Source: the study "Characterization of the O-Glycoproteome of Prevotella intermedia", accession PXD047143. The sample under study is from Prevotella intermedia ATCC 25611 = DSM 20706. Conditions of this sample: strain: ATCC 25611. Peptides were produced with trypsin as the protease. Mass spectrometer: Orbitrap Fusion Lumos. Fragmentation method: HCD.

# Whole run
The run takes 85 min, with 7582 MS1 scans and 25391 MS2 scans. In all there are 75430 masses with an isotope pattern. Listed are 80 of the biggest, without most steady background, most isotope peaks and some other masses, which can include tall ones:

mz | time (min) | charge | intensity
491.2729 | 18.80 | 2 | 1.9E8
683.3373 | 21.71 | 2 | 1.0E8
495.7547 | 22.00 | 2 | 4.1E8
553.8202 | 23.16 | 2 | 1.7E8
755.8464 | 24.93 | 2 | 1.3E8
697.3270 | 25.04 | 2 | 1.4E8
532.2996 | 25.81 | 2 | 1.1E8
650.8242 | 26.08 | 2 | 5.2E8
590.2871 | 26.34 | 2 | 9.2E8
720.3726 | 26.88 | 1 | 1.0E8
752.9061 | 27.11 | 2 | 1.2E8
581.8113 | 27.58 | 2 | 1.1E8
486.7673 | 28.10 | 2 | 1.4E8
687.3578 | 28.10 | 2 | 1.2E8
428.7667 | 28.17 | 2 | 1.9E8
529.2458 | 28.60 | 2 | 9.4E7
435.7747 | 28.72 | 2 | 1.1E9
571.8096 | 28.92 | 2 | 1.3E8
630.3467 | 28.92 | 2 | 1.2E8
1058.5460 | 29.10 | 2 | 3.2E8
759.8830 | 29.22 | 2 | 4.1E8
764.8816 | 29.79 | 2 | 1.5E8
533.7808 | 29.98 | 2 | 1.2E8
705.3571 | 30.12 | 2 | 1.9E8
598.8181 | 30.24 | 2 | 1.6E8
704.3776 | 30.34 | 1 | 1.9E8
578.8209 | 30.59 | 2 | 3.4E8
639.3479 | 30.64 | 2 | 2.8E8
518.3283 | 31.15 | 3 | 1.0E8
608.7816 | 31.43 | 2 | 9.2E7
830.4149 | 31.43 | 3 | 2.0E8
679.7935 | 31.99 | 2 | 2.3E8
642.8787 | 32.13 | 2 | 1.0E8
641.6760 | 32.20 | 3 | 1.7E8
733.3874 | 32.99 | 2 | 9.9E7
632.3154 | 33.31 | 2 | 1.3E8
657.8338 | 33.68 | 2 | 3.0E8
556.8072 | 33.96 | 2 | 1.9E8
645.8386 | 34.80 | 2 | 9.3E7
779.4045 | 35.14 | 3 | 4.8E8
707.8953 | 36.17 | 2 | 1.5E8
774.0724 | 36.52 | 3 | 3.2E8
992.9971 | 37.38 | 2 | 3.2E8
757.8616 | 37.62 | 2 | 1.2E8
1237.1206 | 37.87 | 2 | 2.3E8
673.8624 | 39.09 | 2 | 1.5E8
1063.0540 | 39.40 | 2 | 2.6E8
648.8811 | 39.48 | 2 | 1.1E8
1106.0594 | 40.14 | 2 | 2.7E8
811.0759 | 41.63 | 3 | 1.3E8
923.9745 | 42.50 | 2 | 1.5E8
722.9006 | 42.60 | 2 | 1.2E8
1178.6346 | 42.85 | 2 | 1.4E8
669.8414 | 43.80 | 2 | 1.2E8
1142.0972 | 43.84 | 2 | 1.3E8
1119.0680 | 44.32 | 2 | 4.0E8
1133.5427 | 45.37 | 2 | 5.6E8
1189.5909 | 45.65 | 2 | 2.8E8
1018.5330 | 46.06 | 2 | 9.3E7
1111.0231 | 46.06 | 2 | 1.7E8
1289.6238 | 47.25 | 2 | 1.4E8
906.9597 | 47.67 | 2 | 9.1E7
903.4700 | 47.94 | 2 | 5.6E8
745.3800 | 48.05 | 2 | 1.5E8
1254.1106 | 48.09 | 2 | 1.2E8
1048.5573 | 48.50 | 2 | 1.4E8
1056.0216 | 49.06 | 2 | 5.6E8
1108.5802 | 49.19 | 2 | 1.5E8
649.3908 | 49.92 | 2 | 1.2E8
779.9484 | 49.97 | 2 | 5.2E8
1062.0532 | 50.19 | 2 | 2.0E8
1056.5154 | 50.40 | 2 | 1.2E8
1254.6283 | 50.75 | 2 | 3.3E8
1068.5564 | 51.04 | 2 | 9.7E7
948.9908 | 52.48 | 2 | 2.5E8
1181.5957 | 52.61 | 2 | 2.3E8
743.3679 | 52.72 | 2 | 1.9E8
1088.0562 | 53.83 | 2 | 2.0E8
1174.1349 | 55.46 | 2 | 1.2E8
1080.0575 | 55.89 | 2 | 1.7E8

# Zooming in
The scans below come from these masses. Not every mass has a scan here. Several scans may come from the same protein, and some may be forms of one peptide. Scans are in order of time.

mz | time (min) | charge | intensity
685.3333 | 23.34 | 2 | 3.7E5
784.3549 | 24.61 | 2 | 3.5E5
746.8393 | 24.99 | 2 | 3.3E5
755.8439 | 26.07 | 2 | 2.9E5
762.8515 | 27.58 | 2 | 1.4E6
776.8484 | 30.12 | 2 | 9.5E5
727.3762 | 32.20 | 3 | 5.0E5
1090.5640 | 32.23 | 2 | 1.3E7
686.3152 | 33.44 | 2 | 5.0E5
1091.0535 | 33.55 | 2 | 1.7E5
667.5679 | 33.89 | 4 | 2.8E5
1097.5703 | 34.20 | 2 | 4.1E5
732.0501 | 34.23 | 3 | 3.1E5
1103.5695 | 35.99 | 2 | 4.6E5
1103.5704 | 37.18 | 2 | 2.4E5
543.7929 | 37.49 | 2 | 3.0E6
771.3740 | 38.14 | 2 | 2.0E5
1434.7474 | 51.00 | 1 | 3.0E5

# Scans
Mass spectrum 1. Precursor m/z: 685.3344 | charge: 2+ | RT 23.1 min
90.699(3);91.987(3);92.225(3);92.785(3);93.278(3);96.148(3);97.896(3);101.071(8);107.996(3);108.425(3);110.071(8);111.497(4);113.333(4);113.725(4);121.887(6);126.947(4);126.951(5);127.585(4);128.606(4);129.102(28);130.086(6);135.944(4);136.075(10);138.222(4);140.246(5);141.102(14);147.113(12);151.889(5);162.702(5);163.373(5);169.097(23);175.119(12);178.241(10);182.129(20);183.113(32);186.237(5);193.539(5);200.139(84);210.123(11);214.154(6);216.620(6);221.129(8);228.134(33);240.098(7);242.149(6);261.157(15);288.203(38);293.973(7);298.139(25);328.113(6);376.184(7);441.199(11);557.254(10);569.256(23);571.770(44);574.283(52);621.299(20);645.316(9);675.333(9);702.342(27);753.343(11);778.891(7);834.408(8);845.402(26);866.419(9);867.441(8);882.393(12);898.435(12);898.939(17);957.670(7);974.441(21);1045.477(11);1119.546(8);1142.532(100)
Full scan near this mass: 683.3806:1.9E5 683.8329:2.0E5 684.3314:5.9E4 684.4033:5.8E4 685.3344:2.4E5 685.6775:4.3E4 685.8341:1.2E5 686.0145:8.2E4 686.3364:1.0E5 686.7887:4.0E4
Ions assigned:
147.11 → y1 +K
261.16 → y2 +N
376.18 → y3 +D
574.28 → y5 +PT
645.32 → y6 +A
702.34 → y7 +G
845.40 → y8 +E(me)
974.44 → y9 +E
1045.48 → y10 +A
1142.53 → y11 +P
571.77 → y11^2
621.30 → y12^2 +V
228.13 → b2 +QV
129.10 → y1-H2O
130.09 → y1-NH3
557.25 → y5-NH3
210.12 → b2-H2O
101.07 → a1
200.14 → a2
141.10 → internal PA-CO
169.10 → internal PA
298.14 → internal PAE
441.20 → internal PAEE(me)
569.26 → internal PAEE(me)GA
Possible sequences:
#1 QVPAEE(me)GAPTDNK 0.90
Source protein: UPF0597 protein CLI71_04110 (CLI71_04110, A0A2A6EGP1)

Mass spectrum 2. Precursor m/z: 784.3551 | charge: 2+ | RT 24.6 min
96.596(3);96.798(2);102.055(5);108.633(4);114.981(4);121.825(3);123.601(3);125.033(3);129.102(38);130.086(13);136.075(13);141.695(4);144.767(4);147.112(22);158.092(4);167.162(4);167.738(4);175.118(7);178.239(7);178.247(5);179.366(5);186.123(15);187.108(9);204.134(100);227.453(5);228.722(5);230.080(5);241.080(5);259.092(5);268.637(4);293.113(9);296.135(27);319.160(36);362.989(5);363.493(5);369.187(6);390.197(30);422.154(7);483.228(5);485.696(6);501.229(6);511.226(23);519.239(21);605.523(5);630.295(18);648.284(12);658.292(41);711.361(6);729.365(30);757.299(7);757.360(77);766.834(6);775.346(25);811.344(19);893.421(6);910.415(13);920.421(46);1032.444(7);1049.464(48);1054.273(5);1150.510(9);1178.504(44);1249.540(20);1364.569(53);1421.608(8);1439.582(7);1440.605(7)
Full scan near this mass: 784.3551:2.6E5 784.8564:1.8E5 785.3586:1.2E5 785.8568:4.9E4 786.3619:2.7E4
Ions assigned:
147.11 → y1 +K
204.13 → y2 +G
319.16 → y3 +D
390.20 → y4 +A
519.24 → y5 +E
648.28 → y6 +E
811.34 → y7 +Y
910.42 → y8 +V
296.14 → b2 +TH(cam)
511.23 → b4 +TN
658.29 → b5 +F
757.36 → b6 +V
920.42 → b7 +Y
1049.46 → b8 +E
1178.50 → b9 +E
1249.54 → b10 +A
1364.57 → b11 +D
129.10 → y1-H2O
130.09 → y1-NH3
186.12 → y2-H2O
187.11 → y2-NH3
501.23 → y5-H2O
1032.44 → b8-NH3
369.19 → a3
483.23 → a4
630.30 → a5
729.37 → a6
1150.51 → a9
775.35 → precursor-H2O^2
241.08 → internal EE-H2O
259.09 → internal EE
293.11 → internal YE
422.15 → internal YEE
102.06 → immonium E
136.08 → immonium Y
Possible sequences:
#1 TH(cam)TNFVYEEADGK 0.70
#2 (cam)-THTNFVYEEADGK 0.05
#3 other 0.25
Same sequence; the site is what is uncertain.
Source protein: UPF0597 protein CLI71_04110 (CLI71_04110, A0A2A6EGP1), if the peptide is right

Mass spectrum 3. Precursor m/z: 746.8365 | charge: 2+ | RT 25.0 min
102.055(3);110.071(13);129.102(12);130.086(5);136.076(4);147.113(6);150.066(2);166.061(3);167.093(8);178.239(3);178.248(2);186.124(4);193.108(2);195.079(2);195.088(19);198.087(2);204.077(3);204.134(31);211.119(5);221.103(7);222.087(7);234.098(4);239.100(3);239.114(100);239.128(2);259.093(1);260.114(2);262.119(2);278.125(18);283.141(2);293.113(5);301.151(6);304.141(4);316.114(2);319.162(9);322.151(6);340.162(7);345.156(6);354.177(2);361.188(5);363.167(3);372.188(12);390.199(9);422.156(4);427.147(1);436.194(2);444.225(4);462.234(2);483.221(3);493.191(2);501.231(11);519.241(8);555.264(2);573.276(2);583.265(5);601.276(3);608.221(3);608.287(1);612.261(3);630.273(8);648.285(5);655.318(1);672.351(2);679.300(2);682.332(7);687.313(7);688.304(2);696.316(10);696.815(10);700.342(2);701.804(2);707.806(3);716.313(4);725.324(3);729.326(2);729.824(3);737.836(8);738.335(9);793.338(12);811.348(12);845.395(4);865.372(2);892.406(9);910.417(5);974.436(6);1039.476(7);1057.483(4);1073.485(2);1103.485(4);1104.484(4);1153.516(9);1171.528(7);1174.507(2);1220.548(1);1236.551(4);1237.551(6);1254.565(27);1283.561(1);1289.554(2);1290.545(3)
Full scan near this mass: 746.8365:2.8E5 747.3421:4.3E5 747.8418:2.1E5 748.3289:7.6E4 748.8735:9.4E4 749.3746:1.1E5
Ions assigned:
147.11 → y1 +K
204.13 → y2 +G
319.16 → y3 +D
390.20 → y4 +A
519.24 → y5 +E
648.29 → y6 +E
811.35 → y7 +Y
910.42 → y8 +V
1057.48 → y9 +F
1171.53 → y10 +N
1254.57 → y11 +T(-h2o)
696.32 → y12^2 +H
239.11 → b2 +TH
322.15 → b3 +T(-h2o)
436.19 → b4 +N
583.27 → b5 +F
682.33 → b6 +V
845.40 → b7 +Y
974.44 → b8 +E
1103.49 → b9 +E
1174.51 → b10 +A
1289.55 → b11 +D
129.10 → y1-H2O
130.09 → y1-NH3
186.12 → y2-H2O
301.15 → y3-H2O
372.19 → y4-H2O
501.23 → y5-H2O
630.27 → y6-H2O
793.34 → y7-H2O
892.41 → y8-H2O
1039.48 → y9-H2O
1153.52 → y10-H2O
1236.55 → y11-H2O
687.31 → y12-H2O^2
221.10 → b2-H2O
304.14 → b3-H2O
211.12 → a2
555.26 → a5
737.84 → precursor-H2O^2
198.09 → internal T(-h2o)N
259.09 → internal EE
262.12 → internal NF
293.11 → internal YE
316.11 → internal EAD
345.16 → internal T(-h2o)NF
361.19 → internal NFV
422.16 → internal YEE
444.23 → internal T(-h2o)NFV
493.19 → internal YEEA
102.06 → immonium E
110.07 → immonium H
136.08 → immonium Y
696.82 → y12^2+i
738.34 → precursor-H2O^2+i
1104.48 → b9+i
1237.55 → y11-H2O+i
Possible sequences:
#1 THT(-h2o)NFVYEEADGK 0.60
#2 THTNFVYE(-h2o)EADGK 0.15
#3 other 0.25
Same sequence; the site is what is uncertain.
Source protein: UPF0597 protein CLI71_04110 (CLI71_04110, A0A2A6EGP1), if the peptide is right

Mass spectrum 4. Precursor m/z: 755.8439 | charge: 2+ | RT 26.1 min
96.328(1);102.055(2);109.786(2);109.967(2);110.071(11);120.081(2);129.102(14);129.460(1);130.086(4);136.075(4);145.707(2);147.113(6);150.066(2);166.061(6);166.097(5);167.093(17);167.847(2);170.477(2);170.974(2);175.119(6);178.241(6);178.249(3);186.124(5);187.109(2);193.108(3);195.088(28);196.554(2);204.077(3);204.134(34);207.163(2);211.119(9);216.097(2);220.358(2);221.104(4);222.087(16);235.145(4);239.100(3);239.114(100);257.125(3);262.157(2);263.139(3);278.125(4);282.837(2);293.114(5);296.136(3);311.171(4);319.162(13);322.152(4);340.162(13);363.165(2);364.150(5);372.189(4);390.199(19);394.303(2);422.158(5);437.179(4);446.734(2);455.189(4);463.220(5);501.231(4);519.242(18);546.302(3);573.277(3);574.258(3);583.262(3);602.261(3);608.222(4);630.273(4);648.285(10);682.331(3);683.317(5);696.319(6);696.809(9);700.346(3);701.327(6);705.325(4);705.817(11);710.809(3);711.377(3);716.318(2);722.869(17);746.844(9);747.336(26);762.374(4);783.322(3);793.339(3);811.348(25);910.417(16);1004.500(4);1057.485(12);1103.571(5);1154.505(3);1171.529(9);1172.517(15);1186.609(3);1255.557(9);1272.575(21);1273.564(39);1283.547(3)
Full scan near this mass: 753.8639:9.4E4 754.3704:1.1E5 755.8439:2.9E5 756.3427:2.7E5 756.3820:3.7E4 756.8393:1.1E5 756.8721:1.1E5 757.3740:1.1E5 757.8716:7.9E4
Ions assigned:
147.11 → y1 +K
204.13 → y2 +G
319.16 → y3 +D
390.20 → y4 +A
519.24 → y5 +E
648.29 → y6 +E
811.35 → y7 +Y
910.42 → y8 +V
1057.49 → y9 +F
1171.53 → y10 +N
1272.58 → y11 +T
705.33 → y12^2 +H
239.11 → b2 +TH
340.16 → b3 +T
700.35 → b6 +NFV
129.10 → y1-H2O
130.09 → y1-NH3
186.12 → y2-H2O
187.11 → y2-NH3
372.19 → y4-H2O
501.23 → y5-H2O
630.27 → y6-H2O
793.34 → y7-H2O
1154.51 → y10-NH3
1255.56 → y11-NH3
696.32 → y12-H2O^2
696.81 → y12-NH3^2
221.10 → b2-H2O
322.15 → b3-H2O
437.18 → b4-NH3
583.26 → b5-H2O
682.33 → b6-H2O
683.32 → b6-NH3
211.12 → a2
746.84 → precursor-H2O^2
747.34 → precursor-NH3^2
216.10 → internal TN
235.15 → internal VY-CO
263.14 → internal VY
293.11 → internal YE
363.17 → internal TNF
422.16 → internal YEE
102.06 → immonium E
110.07 → immonium H
120.08 → immonium F
136.08 → immonium Y
Possible sequences:
#1 THTNFVYEEADGK 0.99
Source protein: UPF0597 protein CLI71_04110 (CLI71_04110, A0A2A6EGP1)

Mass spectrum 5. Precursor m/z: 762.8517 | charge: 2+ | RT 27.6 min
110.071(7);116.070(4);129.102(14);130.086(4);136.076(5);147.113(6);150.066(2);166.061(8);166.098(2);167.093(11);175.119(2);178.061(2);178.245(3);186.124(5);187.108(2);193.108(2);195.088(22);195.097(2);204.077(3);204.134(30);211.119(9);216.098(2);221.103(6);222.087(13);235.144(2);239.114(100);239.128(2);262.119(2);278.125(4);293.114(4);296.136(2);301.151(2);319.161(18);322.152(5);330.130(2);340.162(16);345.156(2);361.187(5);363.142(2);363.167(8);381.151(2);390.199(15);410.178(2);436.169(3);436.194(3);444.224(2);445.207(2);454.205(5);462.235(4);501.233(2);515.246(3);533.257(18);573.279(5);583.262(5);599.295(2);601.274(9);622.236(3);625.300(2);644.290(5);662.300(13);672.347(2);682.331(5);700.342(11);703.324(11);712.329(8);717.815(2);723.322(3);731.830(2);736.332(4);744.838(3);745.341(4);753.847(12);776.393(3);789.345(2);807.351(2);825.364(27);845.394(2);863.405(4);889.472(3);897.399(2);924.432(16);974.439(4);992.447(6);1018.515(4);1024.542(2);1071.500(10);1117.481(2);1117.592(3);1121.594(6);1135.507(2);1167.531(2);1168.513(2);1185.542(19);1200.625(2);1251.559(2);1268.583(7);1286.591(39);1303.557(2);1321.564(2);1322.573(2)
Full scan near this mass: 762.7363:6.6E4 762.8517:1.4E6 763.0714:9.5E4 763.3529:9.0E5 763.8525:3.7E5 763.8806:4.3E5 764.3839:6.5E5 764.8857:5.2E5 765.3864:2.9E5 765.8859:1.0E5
Against scan 4, the neutral mass is about 14.02 Da heavier. Recurring here: scan 4's b2, b3, b6, y1, y2, y3 and y4. Shifted by that mass: scan 4's y5 to 533.26, y6 to 662.30, y7 to 825.36, y8 to 924.43, y9 to 1071.50.
Ions assigned:
147.11 → y1 +K
204.13 → y2 +G
319.16 → y3 +D
390.20 → y4 +A
533.26 → y5 +E(me)
662.30 → y6 +E
825.36 → y7 +Y
924.43 → y8 +V
1071.50 → y9 +F
1185.54 → y10 +N
1286.59 → y11 +T
712.33 → y12^2 +H
239.11 → b2 +TH
340.16 → b3 +T
454.21 → b4 +N
601.27 → b5 +F
700.34 → b6 +V
863.41 → b7 +Y
992.45 → b8 +E
1135.51 → b9 +E(me)
1321.56 → b11 +AD
129.10 → y1-H2O
130.09 → y1-NH3
186.12 → y2-H2O
187.11 → y2-NH3
301.15 → y3-H2O
515.25 → y5-H2O
644.29 → y6-H2O
807.35 → y7-H2O
1167.53 → y10-H2O
1168.51 → y10-NH3
1268.58 → y11-H2O
703.32 → y12-H2O^2
221.10 → b2-H2O
322.15 → b3-H2O
436.19 → b4-H2O
583.26 → b5-H2O
682.33 → b6-H2O
845.39 → b7-H2O
974.44 → b8-H2O
1303.56 → b11-H2O
211.12 → a2
573.28 → a5
672.35 → a6
753.85 → precursor-H2O^2
216.10 → internal TN
262.12 → internal NF
293.11 → internal YE
330.13 → internal E(me)AD
345.16 → internal TNF-H2O
361.19 → internal NFV
363.17 → internal TNF
436.17 → internal YEE(me)
462.24 → internal TNFV
110.07 → immonium H
136.08 → immonium Y
1322.57 → b11+i
Possible sequences:
#1 THTNFVYEE(me)ADGK 0.90
Source protein: UPF0597 protein CLI71_04110 (CLI71_04110, A0A2A6EGP1)

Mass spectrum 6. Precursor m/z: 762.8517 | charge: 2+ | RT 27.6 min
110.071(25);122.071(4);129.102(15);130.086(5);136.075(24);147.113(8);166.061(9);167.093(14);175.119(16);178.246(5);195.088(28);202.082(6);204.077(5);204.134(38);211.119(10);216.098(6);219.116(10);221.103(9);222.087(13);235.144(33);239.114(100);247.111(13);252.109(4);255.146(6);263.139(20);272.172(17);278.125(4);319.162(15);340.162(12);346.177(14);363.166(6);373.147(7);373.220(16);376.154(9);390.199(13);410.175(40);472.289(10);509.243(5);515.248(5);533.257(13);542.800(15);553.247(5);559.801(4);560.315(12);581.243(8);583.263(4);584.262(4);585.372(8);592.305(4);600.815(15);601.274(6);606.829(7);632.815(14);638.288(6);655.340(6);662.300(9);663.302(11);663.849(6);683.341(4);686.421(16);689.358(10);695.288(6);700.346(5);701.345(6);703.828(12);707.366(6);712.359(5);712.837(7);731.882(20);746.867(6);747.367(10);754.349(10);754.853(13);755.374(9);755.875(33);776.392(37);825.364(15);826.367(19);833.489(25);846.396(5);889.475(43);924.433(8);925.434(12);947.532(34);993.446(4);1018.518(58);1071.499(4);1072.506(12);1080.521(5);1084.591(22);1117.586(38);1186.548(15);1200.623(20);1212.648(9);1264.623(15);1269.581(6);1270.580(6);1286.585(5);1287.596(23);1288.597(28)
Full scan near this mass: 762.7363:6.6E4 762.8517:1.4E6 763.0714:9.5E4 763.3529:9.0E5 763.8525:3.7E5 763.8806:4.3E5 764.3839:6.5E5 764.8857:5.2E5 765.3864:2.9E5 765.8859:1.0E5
Same precursor as scan 5 and at about the same time. Recurring here: that scan's y3, y4, y5, y6, y7, y8, y9 and y11.
Ions assigned:
147.11 → y1 +K
204.13 → y2 +G
319.16 → y3 +D
390.20 → y4 +A
533.26 → y5 +E(me)
662.30 → y6 +E
825.36 → y7 +Y
924.43 → y8 +V
1071.50 → y9 +F
1286.59 → y11 +TN
239.11 → b2 +TH
340.16 → b3 +T
601.27 → b5 +NF
700.35 → b6 +V
129.10 → y1-H2O
130.09 → y1-NH3
515.25 → y5-H2O
221.10 → b2-H2O
583.26 → b5-H2O
211.12 → a2
363.17 → internal TNF
110.07 → immonium H
136.08 → immonium Y
Possible sequences:
#1 THTNFVYEE(me)ADGK 0.90
Source protein: UPF0597 protein CLI71_04110 (CLI71_04110, A0A2A6EGP1)

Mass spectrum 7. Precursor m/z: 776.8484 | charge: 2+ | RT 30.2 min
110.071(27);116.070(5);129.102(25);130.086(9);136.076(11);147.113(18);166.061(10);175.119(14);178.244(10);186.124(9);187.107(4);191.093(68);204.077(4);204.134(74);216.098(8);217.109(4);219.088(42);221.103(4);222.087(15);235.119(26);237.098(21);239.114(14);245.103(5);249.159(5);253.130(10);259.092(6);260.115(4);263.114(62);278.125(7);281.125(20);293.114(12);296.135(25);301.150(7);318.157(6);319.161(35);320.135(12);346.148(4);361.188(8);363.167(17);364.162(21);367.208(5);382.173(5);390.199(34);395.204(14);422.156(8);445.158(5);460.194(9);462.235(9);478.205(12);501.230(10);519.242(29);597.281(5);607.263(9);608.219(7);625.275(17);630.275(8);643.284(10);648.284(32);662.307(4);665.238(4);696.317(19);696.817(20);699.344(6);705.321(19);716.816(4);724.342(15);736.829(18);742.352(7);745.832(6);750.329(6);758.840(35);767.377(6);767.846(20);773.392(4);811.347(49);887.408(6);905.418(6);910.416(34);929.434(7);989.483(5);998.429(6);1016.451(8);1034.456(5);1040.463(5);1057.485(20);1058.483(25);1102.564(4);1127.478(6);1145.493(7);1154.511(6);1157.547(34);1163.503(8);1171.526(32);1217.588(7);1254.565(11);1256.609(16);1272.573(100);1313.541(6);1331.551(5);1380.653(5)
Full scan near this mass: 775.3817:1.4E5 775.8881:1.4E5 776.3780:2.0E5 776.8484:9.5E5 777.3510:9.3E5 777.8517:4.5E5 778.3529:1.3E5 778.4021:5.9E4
Against scan 4, the neutral mass is about 42.01 Da heavier. The peaks in common include that scan's y5, y6, y7, y8, y9, y10, y11 and y12^2. Moved by the same mass: that scan's b2 to 281.13, b3 to 382.17, b6 to 742.35.
Ions assigned:
147.11 → y1 +K
204.13 → y2 +G
319.16 → y3 +D
390.20 → y4 +A
519.24 → y5 +E
648.28 → y6 +E
811.35 → y7 +Y
910.42 → y8 +V
1057.49 → y9 +F
1171.53 → y10 +N
1272.57 → y11 +T
705.32 → y12^2 +H
281.13 → b2 +(ac)-TH
382.17 → b3 +T
643.28 → b5 +NF
742.35 → b6 +V
905.42 → b7 +Y
1034.46 → b8 +E
1163.50 → b9 +E
129.10 → y1-H2O
130.09 → y1-NH3
186.12 → y2-H2O
187.11 → y2-NH3
301.15 → y3-H2O
501.23 → y5-H2O
630.28 → y6-H2O
1040.46 → y9-NH3
1154.51 → y10-NH3
1254.57 → y11-H2O
696.32 → y12-H2O^2
263.11 → b2-H2O
364.16 → b3-H2O
478.21 → b4-H2O
625.28 → b5-H2O
724.34 → b6-H2O
363.17 → b6-NH3^2
887.41 → b7-H2O
1016.45 → b8-H2O
1145.49 → b9-H2O
1331.55 → b11-H2O
116.07 → a1
253.13 → a2
767.85 → precursor-H2O^2
216.10 → internal TN
221.10 → internal HT-H2O
239.11 → internal HT
259.09 → internal EE
293.11 → internal YE
361.19 → internal NFV
422.16 → internal YEE
445.16 → internal EEAD
462.24 → internal TNFV
110.07 → immonium H
136.08 → immonium Y
696.82 → y12-H2O^2+i
1058.48 → y9+i
Possible sequences:
#1 (ac)-THTNFVYEEADGK 0.90
Source protein: UPF0597 protein CLI71_04110 (CLI71_04110, A0A2A6EGP1)

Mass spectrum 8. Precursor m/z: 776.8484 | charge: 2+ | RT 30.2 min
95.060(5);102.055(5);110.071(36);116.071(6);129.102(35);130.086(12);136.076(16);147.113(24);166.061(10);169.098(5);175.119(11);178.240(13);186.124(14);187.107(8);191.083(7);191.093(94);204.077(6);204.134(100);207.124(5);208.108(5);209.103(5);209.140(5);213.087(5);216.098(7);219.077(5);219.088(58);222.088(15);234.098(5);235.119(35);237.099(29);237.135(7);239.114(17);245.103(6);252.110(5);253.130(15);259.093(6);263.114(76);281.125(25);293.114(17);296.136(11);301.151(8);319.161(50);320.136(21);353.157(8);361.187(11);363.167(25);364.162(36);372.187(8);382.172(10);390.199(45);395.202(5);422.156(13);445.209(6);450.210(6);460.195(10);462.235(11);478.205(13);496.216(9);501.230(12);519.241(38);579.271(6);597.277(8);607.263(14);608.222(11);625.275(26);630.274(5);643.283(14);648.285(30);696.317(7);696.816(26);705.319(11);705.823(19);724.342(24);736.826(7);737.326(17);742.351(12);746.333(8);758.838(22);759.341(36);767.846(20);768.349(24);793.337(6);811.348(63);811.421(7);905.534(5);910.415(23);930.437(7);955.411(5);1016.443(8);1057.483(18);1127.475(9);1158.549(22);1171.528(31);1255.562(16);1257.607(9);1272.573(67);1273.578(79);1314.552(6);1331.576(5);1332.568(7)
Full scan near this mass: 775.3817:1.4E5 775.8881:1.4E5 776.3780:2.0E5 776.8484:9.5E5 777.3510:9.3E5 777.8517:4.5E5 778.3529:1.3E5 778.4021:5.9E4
Same precursor as scan 7 and at about the same time. Shared peaks include scan 7's y5, y6, y7, y8, y9, y10, y11 and y12^2.
Ions assigned:
147.11 → y1 +K
204.13 → y2 +G
319.16 → y3 +D
390.20 → y4 +A
519.24 → y5 +E
648.29 → y6 +E
811.35 → y7 +Y
910.42 → y8 +V
1057.48 → y9 +F
1171.53 → y10 +N
1272.57 → y11 +T
705.32 → y12^2 +H
281.13 → b2 +(ac)-TH
382.17 → b3 +T
496.22 → b4 +N
643.28 → b5 +F
742.35 → b6 +V
129.10 → y1-H2O
130.09 → y1-NH3
186.12 → y2-H2O
187.11 → y2-NH3
301.15 → y3-H2O
372.19 → y4-H2O
501.23 → y5-H2O
630.27 → y6-H2O
793.34 → y7-H2O
696.32 → y12-H2O^2
263.11 → b2-H2O
364.16 → b3-H2O
478.21 → b4-H2O
625.28 → b5-H2O
724.34 → b6-H2O
363.17 → b6-NH3^2
1016.44 → b8-H2O
116.07 → a1
253.13 → a2
767.85 → precursor-H2O^2
216.10 → internal TN
239.11 → internal HT
259.09 → internal EE
293.11 → internal YE
353.16 → internal HTN
361.19 → internal NFV
422.16 → internal YEE
462.24 → internal TNFV
102.06 → immonium E
110.07 → immonium H
136.08 → immonium Y
705.82 → y12^2+i
768.35 → precursor-H2O^2+i
1273.58 → y11+i
Possible sequences:
#1 (ac)-THTNFVYEEADGK 0.90
Source protein: UPF0597 protein CLI71_04110 (CLI71_04110, A0A2A6EGP1)

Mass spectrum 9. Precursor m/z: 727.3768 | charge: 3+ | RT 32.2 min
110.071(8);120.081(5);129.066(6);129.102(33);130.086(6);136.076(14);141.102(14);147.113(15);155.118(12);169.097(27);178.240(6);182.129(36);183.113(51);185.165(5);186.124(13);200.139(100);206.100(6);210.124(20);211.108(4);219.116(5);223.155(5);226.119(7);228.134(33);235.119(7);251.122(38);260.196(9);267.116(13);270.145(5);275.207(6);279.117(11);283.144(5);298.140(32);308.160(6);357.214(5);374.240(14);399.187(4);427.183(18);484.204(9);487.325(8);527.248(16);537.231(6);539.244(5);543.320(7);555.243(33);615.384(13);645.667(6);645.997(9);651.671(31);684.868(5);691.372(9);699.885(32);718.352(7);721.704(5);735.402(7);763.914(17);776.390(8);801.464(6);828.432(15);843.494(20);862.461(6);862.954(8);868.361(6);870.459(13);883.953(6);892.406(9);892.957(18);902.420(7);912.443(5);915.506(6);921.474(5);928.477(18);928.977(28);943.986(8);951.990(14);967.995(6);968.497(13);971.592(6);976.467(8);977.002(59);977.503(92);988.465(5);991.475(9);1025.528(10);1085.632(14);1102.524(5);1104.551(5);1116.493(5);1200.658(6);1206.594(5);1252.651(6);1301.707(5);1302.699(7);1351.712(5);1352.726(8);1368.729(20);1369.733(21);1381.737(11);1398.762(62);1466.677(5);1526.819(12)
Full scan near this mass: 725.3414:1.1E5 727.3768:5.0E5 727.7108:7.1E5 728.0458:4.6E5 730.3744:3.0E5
Compared with scan 1, this peptide measures about 810.45 Da heavier. Shared peaks include that scan's b2 and y1. Shifted by that mass, divided by the ion's charge: scan 1's y11^2 to 977.00 (y18^2 here).
Ions assigned:
147.11 → y1 +K
260.20 → y2 +L
374.24 → y3 +N
487.33 → y4 +L
615.38 → y5 +Q
843.49 → y7 +DI
971.59 → y8 +K
1085.63 → y9 +N
543.32 → y9^2
1200.66 → y10 +D
1301.71 → y11 +T
1398.76 → y12 +P
699.89 → y12^2
735.40 → y13^2 +A
1526.82 → y14 +G
763.91 → y14^2
828.43 → y15^2 +E
892.96 → y16^2 +E
928.48 → y17^2 +A
977.00 → y18^2 +P
651.67 → y18^3
228.13 → b2 +QV
129.10 → y1-H2O
130.09 → y1-NH3
357.21 → y3-NH3
1381.74 → y12-NH3
691.37 → y12-NH3^2
883.95 → y16-H2O^2
968.00 → y18-H2O^2
210.12 → b2-H2O
211.11 → b2-NH3
308.16 → b3-NH3
200.14 → a2
721.70 → precursor-NH3^3
129.07 → internal GA
141.10 → internal PA-CO
169.10 → internal PA
226.12 → internal GAP
270.15 → internal APT
298.14 → internal PAE
427.18 → internal PAEE
484.20 → internal PAEEG
555.24 → internal PAEEGA
928.98 → y17^2+i
968.50 → y18-H2O^2+i
977.50 → y18^2+i
1302.70 → y11+i
Possible sequences:
#1 QVPAEEGAPTDNKDIQLNLK 0.99
Source protein: UPF0597 protein CLI71_04110 (CLI71_04110, A0A2A6EGP1)

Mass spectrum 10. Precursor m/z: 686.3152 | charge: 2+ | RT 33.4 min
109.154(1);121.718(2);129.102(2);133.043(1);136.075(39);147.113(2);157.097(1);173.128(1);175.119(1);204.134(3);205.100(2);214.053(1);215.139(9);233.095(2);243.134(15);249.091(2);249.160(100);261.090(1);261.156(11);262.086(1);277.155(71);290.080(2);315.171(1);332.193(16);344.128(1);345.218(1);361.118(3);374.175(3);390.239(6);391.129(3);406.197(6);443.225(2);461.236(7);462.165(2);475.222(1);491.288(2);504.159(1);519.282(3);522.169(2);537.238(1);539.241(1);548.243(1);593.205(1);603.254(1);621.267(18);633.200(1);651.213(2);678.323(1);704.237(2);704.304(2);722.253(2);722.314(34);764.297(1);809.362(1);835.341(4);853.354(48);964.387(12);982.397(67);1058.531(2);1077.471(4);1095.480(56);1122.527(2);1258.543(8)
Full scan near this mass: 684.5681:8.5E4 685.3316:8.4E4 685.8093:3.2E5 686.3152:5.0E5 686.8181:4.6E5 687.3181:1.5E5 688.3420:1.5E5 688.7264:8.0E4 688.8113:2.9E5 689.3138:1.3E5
Ions assigned:
147.11 → y1 +K
204.13 → y2 +G
261.16 → y3 +G
332.19 → y4 +A
461.24 → y5 +E
621.27 → y6 +C(cam)
722.31 → y7 +T
853.35 → y8 +M
982.40 → y9 +E
1095.48 → y10 +I
548.24 → y10^2
1258.54 → y11 +Y
277.16 → b2 +LY
390.24 → b3 +I
519.28 → b4 +E
129.10 → y1-H2O
443.23 → y5-H2O
603.25 → y6-H2O
704.30 → y7-H2O
835.34 → y8-H2O
964.39 → y9-H2O
1077.47 → y10-H2O
539.24 → y10-H2O^2
249.16 → a2
491.29 → a4
205.10 → internal MT-CO
215.14 → internal IE-CO
233.10 → internal MT
243.13 → internal IE
261.09 → internal EM
262.09 → internal TC(cam)
290.08 → internal C(cam)E
361.12 → internal C(cam)EA
374.18 → internal IEM
391.13 → internal TC(cam)E
406.20 → internal YIE
462.17 → internal TC(cam)EA
475.22 → internal IEMT
522.17 → internal EMTC(cam)
537.24 → internal YIEM
133.04 → immonium C(cam)
136.08 → immonium Y
Possible sequences:
#1 LYIEMTC(cam)EAGGK 0.99
Source protein: UPF0597 protein CLI71_04110 (CLI71_04110, A0A2A6EGP1)

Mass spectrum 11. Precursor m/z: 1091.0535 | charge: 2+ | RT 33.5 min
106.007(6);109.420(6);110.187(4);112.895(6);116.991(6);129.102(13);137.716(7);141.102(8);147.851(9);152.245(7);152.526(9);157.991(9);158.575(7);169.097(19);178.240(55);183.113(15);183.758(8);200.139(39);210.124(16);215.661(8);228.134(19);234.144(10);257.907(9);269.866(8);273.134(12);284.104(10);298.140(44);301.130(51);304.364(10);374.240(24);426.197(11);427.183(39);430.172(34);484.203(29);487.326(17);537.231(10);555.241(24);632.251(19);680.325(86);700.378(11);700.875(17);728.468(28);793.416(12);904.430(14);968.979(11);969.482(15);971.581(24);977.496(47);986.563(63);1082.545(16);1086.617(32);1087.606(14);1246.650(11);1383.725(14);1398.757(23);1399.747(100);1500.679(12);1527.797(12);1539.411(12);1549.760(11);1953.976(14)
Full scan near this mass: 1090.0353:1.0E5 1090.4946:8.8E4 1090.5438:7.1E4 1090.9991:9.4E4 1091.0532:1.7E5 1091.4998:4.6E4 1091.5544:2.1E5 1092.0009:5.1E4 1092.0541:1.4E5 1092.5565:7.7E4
Against scan 9, this peptide measures about 0.98 Da heavier. Shared peaks include scan 9's b2, y3, y4 and y8. Shifted by that mass, divided by the ion's charge: scan 9's y9 to 1086.62, y12 to 1399.75, y12^2 to 700.38, y14 to 1527.80, y18^2 to 977.50.
Ions assigned:
374.24 → y3 +NLK
487.33 → y4 +L
728.47 → y6 +IQ
971.58 → y8 +KD
1086.62 → y9 +N(deam)
1399.75 → y12 +PTD
700.38 → y12^2
1527.80 → y14 +GA
1953.98 → y18
977.50 → y18^2
228.13 → b2 +QV
904.43 → b17^2
129.10 → y1-H2O
968.98 → y18-NH3^2
210.12 → b2-H2O
200.14 → a2
1082.55 → precursor-NH3^2
298.14 → internal PAE
427.18 → internal PAEE
484.20 → internal PAEEG
555.24 → internal PAEEGA
700.88 → y12^2+i
969.48 → y18-NH3^2+i
Possible sequences:
#1 QVPAEEGAPTDN(deam)KDIQLNLK 0.90
Source protein: UPF0597 protein CLI71_04110 (CLI71_04110, A0A2A6EGP1)

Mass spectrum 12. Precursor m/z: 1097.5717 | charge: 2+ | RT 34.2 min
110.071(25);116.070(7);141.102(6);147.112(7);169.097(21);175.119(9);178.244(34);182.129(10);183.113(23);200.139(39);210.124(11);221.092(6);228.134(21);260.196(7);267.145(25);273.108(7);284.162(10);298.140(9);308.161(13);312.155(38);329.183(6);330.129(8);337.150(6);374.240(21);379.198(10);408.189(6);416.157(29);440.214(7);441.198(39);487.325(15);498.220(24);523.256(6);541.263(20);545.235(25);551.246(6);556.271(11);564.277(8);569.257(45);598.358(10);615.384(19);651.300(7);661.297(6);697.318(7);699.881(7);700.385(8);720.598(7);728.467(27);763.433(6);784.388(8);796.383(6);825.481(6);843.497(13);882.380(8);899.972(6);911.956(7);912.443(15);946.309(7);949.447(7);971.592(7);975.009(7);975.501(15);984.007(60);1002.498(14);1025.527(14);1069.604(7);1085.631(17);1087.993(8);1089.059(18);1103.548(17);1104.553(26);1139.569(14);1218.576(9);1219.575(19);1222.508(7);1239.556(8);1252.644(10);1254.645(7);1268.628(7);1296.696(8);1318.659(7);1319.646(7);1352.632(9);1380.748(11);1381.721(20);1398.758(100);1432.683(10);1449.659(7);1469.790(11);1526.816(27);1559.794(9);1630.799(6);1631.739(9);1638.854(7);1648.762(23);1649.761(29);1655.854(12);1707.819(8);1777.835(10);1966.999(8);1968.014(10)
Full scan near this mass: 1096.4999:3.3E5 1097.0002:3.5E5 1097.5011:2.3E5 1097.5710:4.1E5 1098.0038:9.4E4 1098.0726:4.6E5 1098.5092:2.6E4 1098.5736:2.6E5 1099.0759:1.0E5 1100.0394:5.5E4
Relative to scan 9, the neutral mass is about 14.02 Da heavier. Shared peaks include that scan's y4, y5, y7, y8, y9, y12, y12^2 and y14. Shifted by that mass, divided by the ion's charge: scan 9's y16^2 to 899.97, y18^2 to 984.01.
Ions assigned:
147.11 → y1 +K
260.20 → y2 +L
374.24 → y3 +N
487.33 → y4 +L
615.38 → y5 +Q
728.47 → y6 +I
843.50 → y7 +D
971.59 → y8 +K
1085.63 → y9 +N
1398.76 → y12 +PTD
699.88 → y12^2
1469.79 → y13 +A
1526.82 → y14 +G
1655.85 → y15 +E
899.97 → y16^2 +E(me)
1967.00 → y18 +PA
984.01 → y18^2
228.13 → b2 +QV
796.38 → b8
1707.82 → b16
598.36 → y5-NH3
825.48 → y7-H2O
1380.75 → y12-H2O
1381.72 → y12-NH3
975.01 → y18-H2O^2
975.50 → y18-NH3^2
210.12 → b2-H2O
308.16 → b3-NH3
379.20 → b4-NH3
651.30 → b6-NH3
1449.66 → b14-NH3
200.14 → a2
1089.06 → precursor-NH3^2
141.10 → internal PA-CO
169.10 → internal PA
273.11 → internal E(me)E
312.16 → internal PAE(me)
330.13 → internal E(me)EG
441.20 → internal PAE(me)E
498.22 → internal PAE(me)EG
556.27 → internal PTDNK
569.26 → internal PAE(me)EGA
700.39 → y12^2+i
1968.01 → y18+i
Possible sequences:
#1 QVPAE(me)EGAPTDNKDIQLNLK 0.80
#2 QVPAEE(me)GAPTDNKDIQLNLK 0.10
Same sequence; the site is what is uncertain.
Source protein: UPF0597 protein CLI71_04110 (CLI71_04110, A0A2A6EGP1)

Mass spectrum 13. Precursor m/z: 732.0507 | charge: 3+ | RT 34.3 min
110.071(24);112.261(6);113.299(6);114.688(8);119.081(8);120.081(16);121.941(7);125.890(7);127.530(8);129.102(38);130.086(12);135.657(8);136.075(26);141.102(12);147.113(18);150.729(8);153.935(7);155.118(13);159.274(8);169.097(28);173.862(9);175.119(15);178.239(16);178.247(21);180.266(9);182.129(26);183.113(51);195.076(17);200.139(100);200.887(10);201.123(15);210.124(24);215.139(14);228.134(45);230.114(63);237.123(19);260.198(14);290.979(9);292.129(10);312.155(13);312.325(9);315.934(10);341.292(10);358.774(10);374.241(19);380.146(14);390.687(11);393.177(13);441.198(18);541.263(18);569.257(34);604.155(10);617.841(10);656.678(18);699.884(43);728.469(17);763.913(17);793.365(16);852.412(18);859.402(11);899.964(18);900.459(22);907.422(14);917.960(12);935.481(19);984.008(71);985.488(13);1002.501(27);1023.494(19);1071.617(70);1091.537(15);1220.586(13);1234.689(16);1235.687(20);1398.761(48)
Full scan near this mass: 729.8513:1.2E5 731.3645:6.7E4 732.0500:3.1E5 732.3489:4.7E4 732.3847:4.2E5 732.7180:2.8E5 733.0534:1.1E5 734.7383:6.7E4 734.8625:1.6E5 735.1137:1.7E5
Ions assigned:
147.11 → y1 +K
260.20 → y2 +L
374.24 → y3 +N
728.47 → y6 +IQL
1398.76 → y12
699.88 → y12^2
763.91 → y14^2 +GA
899.96 → y16^2 +E(me)E
935.48 → y17^2 +A
984.01 → y18^2 +P
228.13 → b2 +QV
129.10 → y1-H2O
130.09 → y1-NH3
210.12 → b2-H2O
200.14 → a2
312.16 → internal PAE(me)
441.20 → internal PAE(me)E
569.26 → internal PAE(me)EGA
900.46 → y16^2+i
Possible sequences:
#1 QVPAE(me)EGAPTDNKDIQLNLK 0.20
#2 QVPAEE(me)GAPTDNKDIQLNLK 0.20
#3 other 0.60
Same sequence; the site is what is uncertain.
Source protein: UPF0597 protein CLI71_04110 (CLI71_04110, A0A2A6EGP1), if the peptide is right

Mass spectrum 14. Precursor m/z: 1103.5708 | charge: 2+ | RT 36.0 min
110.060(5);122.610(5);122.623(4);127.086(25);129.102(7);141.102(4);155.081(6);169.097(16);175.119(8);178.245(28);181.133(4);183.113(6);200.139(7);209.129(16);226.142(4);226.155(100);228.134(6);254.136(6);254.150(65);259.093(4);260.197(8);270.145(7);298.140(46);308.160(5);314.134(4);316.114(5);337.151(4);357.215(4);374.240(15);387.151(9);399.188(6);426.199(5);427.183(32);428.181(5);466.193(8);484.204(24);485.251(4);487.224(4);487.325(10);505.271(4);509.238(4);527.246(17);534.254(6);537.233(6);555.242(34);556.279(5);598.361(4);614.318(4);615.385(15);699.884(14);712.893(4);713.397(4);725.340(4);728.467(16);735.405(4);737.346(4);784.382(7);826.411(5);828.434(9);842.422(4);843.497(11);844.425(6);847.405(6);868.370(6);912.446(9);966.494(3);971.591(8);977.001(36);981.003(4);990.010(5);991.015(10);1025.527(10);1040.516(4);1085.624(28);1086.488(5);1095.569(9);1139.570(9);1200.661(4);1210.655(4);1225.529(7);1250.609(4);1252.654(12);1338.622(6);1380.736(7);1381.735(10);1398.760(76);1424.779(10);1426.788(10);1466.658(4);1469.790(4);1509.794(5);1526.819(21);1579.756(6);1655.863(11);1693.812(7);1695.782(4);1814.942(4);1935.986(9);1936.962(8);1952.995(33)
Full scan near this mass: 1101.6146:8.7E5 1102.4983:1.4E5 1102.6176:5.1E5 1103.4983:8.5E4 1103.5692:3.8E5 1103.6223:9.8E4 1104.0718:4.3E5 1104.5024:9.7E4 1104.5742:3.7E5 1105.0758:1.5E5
Relative to scan 9, this peptide measures about 26.02 Da heavier. The peaks in common include that scan's y9, y10, y12, y12^2, y13^2, y14, y15^2 and y18^2. Shifted by that mass: scan 9's b2 to 254.15.
Ions assigned:
260.20 → y2 +LK
374.24 → y3 +N
487.33 → y4 +L
615.39 → y5 +Q
728.47 → y6 +I
843.50 → y7 +D
971.59 → y8 +K
1085.62 → y9 +N
1200.66 → y10 +D
1398.76 → y12 +PT
699.88 → y12^2
1469.79 → y13 +A
735.41 → y13^2
1526.82 → y14 +G
1655.86 → y15 +E
828.43 → y15^2
1953.00 → y18 +PAE
977.00 → y18^2
155.08 → b1 +(+26)-Q
254.15 → b2 +V
737.35 → b7
129.10 → y1-H2O
357.22 → y3-NH3
598.36 → y5-NH3
1381.74 → y12-NH3
1509.79 → y14-NH3
534.25 → b5-NH3
127.09 → a1
226.16 → a2
141.10 → internal PA-CO
169.10 → internal PA
200.14 → internal LN-CO
228.13 → internal LN
259.09 → internal EE
270.15 → internal APT
298.14 → internal PAE
314.13 → internal PTD
316.11 → internal EEG
387.15 → internal AEEG
427.18 → internal PAEE
428.18 → internal PTDN
484.20 → internal PAEEG
555.24 → internal PAEEGA
Possible sequences:
#1 (+26)-QVPAEEGAPTDNKDIQLNLK 0.90
Source protein: UPF0597 protein CLI71_04110 (CLI71_04110, A0A2A6EGP1)

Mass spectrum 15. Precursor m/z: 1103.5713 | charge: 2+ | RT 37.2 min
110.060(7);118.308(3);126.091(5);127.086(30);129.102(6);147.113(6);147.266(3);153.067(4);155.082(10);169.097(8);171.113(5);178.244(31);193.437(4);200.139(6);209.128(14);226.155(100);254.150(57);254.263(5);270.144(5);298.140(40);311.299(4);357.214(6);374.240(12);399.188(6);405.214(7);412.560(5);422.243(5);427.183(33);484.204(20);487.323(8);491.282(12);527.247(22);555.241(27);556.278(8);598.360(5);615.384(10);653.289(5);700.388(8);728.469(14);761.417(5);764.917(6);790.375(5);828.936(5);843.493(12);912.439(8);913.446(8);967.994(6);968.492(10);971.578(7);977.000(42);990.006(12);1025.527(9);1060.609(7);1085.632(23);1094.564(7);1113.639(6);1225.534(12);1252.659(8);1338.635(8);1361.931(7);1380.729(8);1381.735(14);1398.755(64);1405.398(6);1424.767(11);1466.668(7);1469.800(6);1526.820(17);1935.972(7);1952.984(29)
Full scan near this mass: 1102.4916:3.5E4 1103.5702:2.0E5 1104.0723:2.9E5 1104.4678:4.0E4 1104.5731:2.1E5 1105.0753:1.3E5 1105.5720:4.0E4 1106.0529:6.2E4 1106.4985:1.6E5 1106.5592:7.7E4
The same precursor as scan 14. Recurring here: that scan's y6, y7, y9, y12, y13, y14, y18 and y18^2.
Ions assigned:
147.11 → y1 +K
374.24 → y3 +NL
487.32 → y4 +L
615.38 → y5 +Q
728.47 → y6 +I
843.49 → y7 +D
1085.63 → y9 +NK
1398.76 → y12 +PTD
1469.80 → y13 +A
1526.82 → y14 +G
1952.98 → y18
977.00 → y18^2
155.08 → b1 +(+26)-Q
254.15 → b2 +V
422.24 → b4 +PA
129.10 → y1-H2O
357.21 → y3-NH3
598.36 → y5-NH3
1381.74 → y12-NH3
1935.97 → y18-NH3
967.99 → y18-H2O^2
968.49 → y18-NH3^2
405.21 → b4-NH3
790.38 → b8-H2O
127.09 → a1
226.16 → a2
1094.56 → precursor-H2O^2
169.10 → internal PA
270.14 → internal APT
298.14 → internal PAE
427.18 → internal PAEE
484.20 → internal PAEEG
555.24 → internal PAEEGA
Possible sequences:
#1 (+26)-QVPAEEGAPTDNKDIQLNLK 0.90
Source protein: UPF0597 protein CLI71_04110 (CLI71_04110, A0A2A6EGP1)

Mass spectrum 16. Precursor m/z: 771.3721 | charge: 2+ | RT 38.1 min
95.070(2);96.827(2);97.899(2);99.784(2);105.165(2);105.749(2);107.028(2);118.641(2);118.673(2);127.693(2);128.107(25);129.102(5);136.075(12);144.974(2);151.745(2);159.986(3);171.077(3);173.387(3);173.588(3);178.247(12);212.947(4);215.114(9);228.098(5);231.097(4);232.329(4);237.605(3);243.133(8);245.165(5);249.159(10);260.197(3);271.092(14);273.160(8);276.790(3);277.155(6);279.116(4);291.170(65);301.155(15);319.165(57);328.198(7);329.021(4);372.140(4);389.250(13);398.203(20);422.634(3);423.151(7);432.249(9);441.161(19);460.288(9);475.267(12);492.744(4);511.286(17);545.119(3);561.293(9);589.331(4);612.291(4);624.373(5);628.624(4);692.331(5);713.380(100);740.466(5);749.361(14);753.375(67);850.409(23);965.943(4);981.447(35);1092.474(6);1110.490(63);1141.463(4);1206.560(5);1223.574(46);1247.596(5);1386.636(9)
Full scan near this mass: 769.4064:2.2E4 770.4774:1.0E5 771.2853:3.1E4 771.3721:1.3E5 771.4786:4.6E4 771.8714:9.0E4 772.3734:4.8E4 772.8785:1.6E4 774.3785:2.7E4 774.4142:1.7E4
Ions assigned:
389.25 → y4
460.29 → y5 +A
589.33 → y6 +E
749.36 → y7 +C(cam)
850.41 → y8 +T
981.45 → y9 +M
1110.49 → y10 +E
1223.57 → y11 +I
612.29 → y11^2
1386.64 → y12 +Y
319.17 → b2 +(ac)-LY
432.25 → b3 +I
561.29 → b4 +E
692.33 → b5 +M
129.10 → y1-H2O
1092.47 → y10-H2O
301.16 → b2-H2O
128.11 → a1
291.17 → a2
243.13 → internal IE
249.16 → internal YI-CO
277.16 → internal YI
136.08 → immonium Y
Possible sequences:
#1 (ac)-LYIEMTC(cam)EAGGKK 0.75
#2 other 0.25
Source protein: UPF0597 protein CLI71_04110 (CLI71_04110, A0A2A6EGP1), if the peptide is right

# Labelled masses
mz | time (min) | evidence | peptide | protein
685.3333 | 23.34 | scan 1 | QVPAEE(me)GAPTDNK | UPF0597 protein CLI71_04110 (A0A2A6EGP1)
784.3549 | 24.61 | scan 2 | TH(cam)TNFVYEEADGK (uncertain) | UPF0597 protein CLI71_04110 (A0A2A6EGP1), if the peptide is right
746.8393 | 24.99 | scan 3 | THT(-h2o)NFVYEEADGK (uncertain) | UPF0597 protein CLI71_04110 (A0A2A6EGP1), if the peptide is right
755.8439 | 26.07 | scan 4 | THTNFVYEEADGK | UPF0597 protein CLI71_04110 (A0A2A6EGP1)
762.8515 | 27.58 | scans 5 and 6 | THTNFVYEE(me)ADGK | UPF0597 protein CLI71_04110 (A0A2A6EGP1)
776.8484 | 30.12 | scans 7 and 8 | (ac)-THTNFVYEEADGK | UPF0597 protein CLI71_04110 (A0A2A6EGP1)
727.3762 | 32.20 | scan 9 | QVPAEEGAPTDNKDIQLNLK | UPF0597 protein CLI71_04110 (A0A2A6EGP1)
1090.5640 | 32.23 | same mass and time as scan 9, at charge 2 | QVPAEEGAPTDNKDIQLNLK | UPF0597 protein CLI71_04110 (A0A2A6EGP1)
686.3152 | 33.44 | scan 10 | LYIEMTC(cam)EAGGK | UPF0597 protein CLI71_04110 (A0A2A6EGP1)
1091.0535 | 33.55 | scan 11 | QVPAEEGAPTDN(deam)KDIQLNLK | UPF0597 protein CLI71_04110 (A0A2A6EGP1)
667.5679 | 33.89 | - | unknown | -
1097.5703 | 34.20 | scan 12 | QVPAE(me)EGAPTDNKDIQLNLK (site uncertain) | UPF0597 protein CLI71_04110 (A0A2A6EGP1)
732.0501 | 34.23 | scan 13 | QVPAE(me)EGAPTDNKDIQLNLK (only a guess) | UPF0597 protein CLI71_04110 (A0A2A6EGP1), if the peptide is right
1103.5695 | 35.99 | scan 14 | (+26)-QVPAEEGAPTDNKDIQLNLK | UPF0597 protein CLI71_04110 (A0A2A6EGP1)
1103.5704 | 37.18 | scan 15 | (+26)-QVPAEEGAPTDNKDIQLNLK | UPF0597 protein CLI71_04110 (A0A2A6EGP1)
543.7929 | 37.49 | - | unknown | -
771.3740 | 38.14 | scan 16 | (ac)-LYIEMTC(cam)EAGGKK (uncertain) | UPF0597 protein CLI71_04110 (A0A2A6EGP1), if the peptide is right
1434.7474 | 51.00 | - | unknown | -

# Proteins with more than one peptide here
- Scans 1, 4, 5, 6, 7, 8, 9, 10, 11, 12, 14 and 15: 4 peptides of UPF0597 protein CLI71_04110 (CLI71_04110, A0A2A6EGP1). These scans cover residues 125-136, 145-157 and 163-182 of its 432 residues. Scans 2, 3, 13 and 16 may belong here too.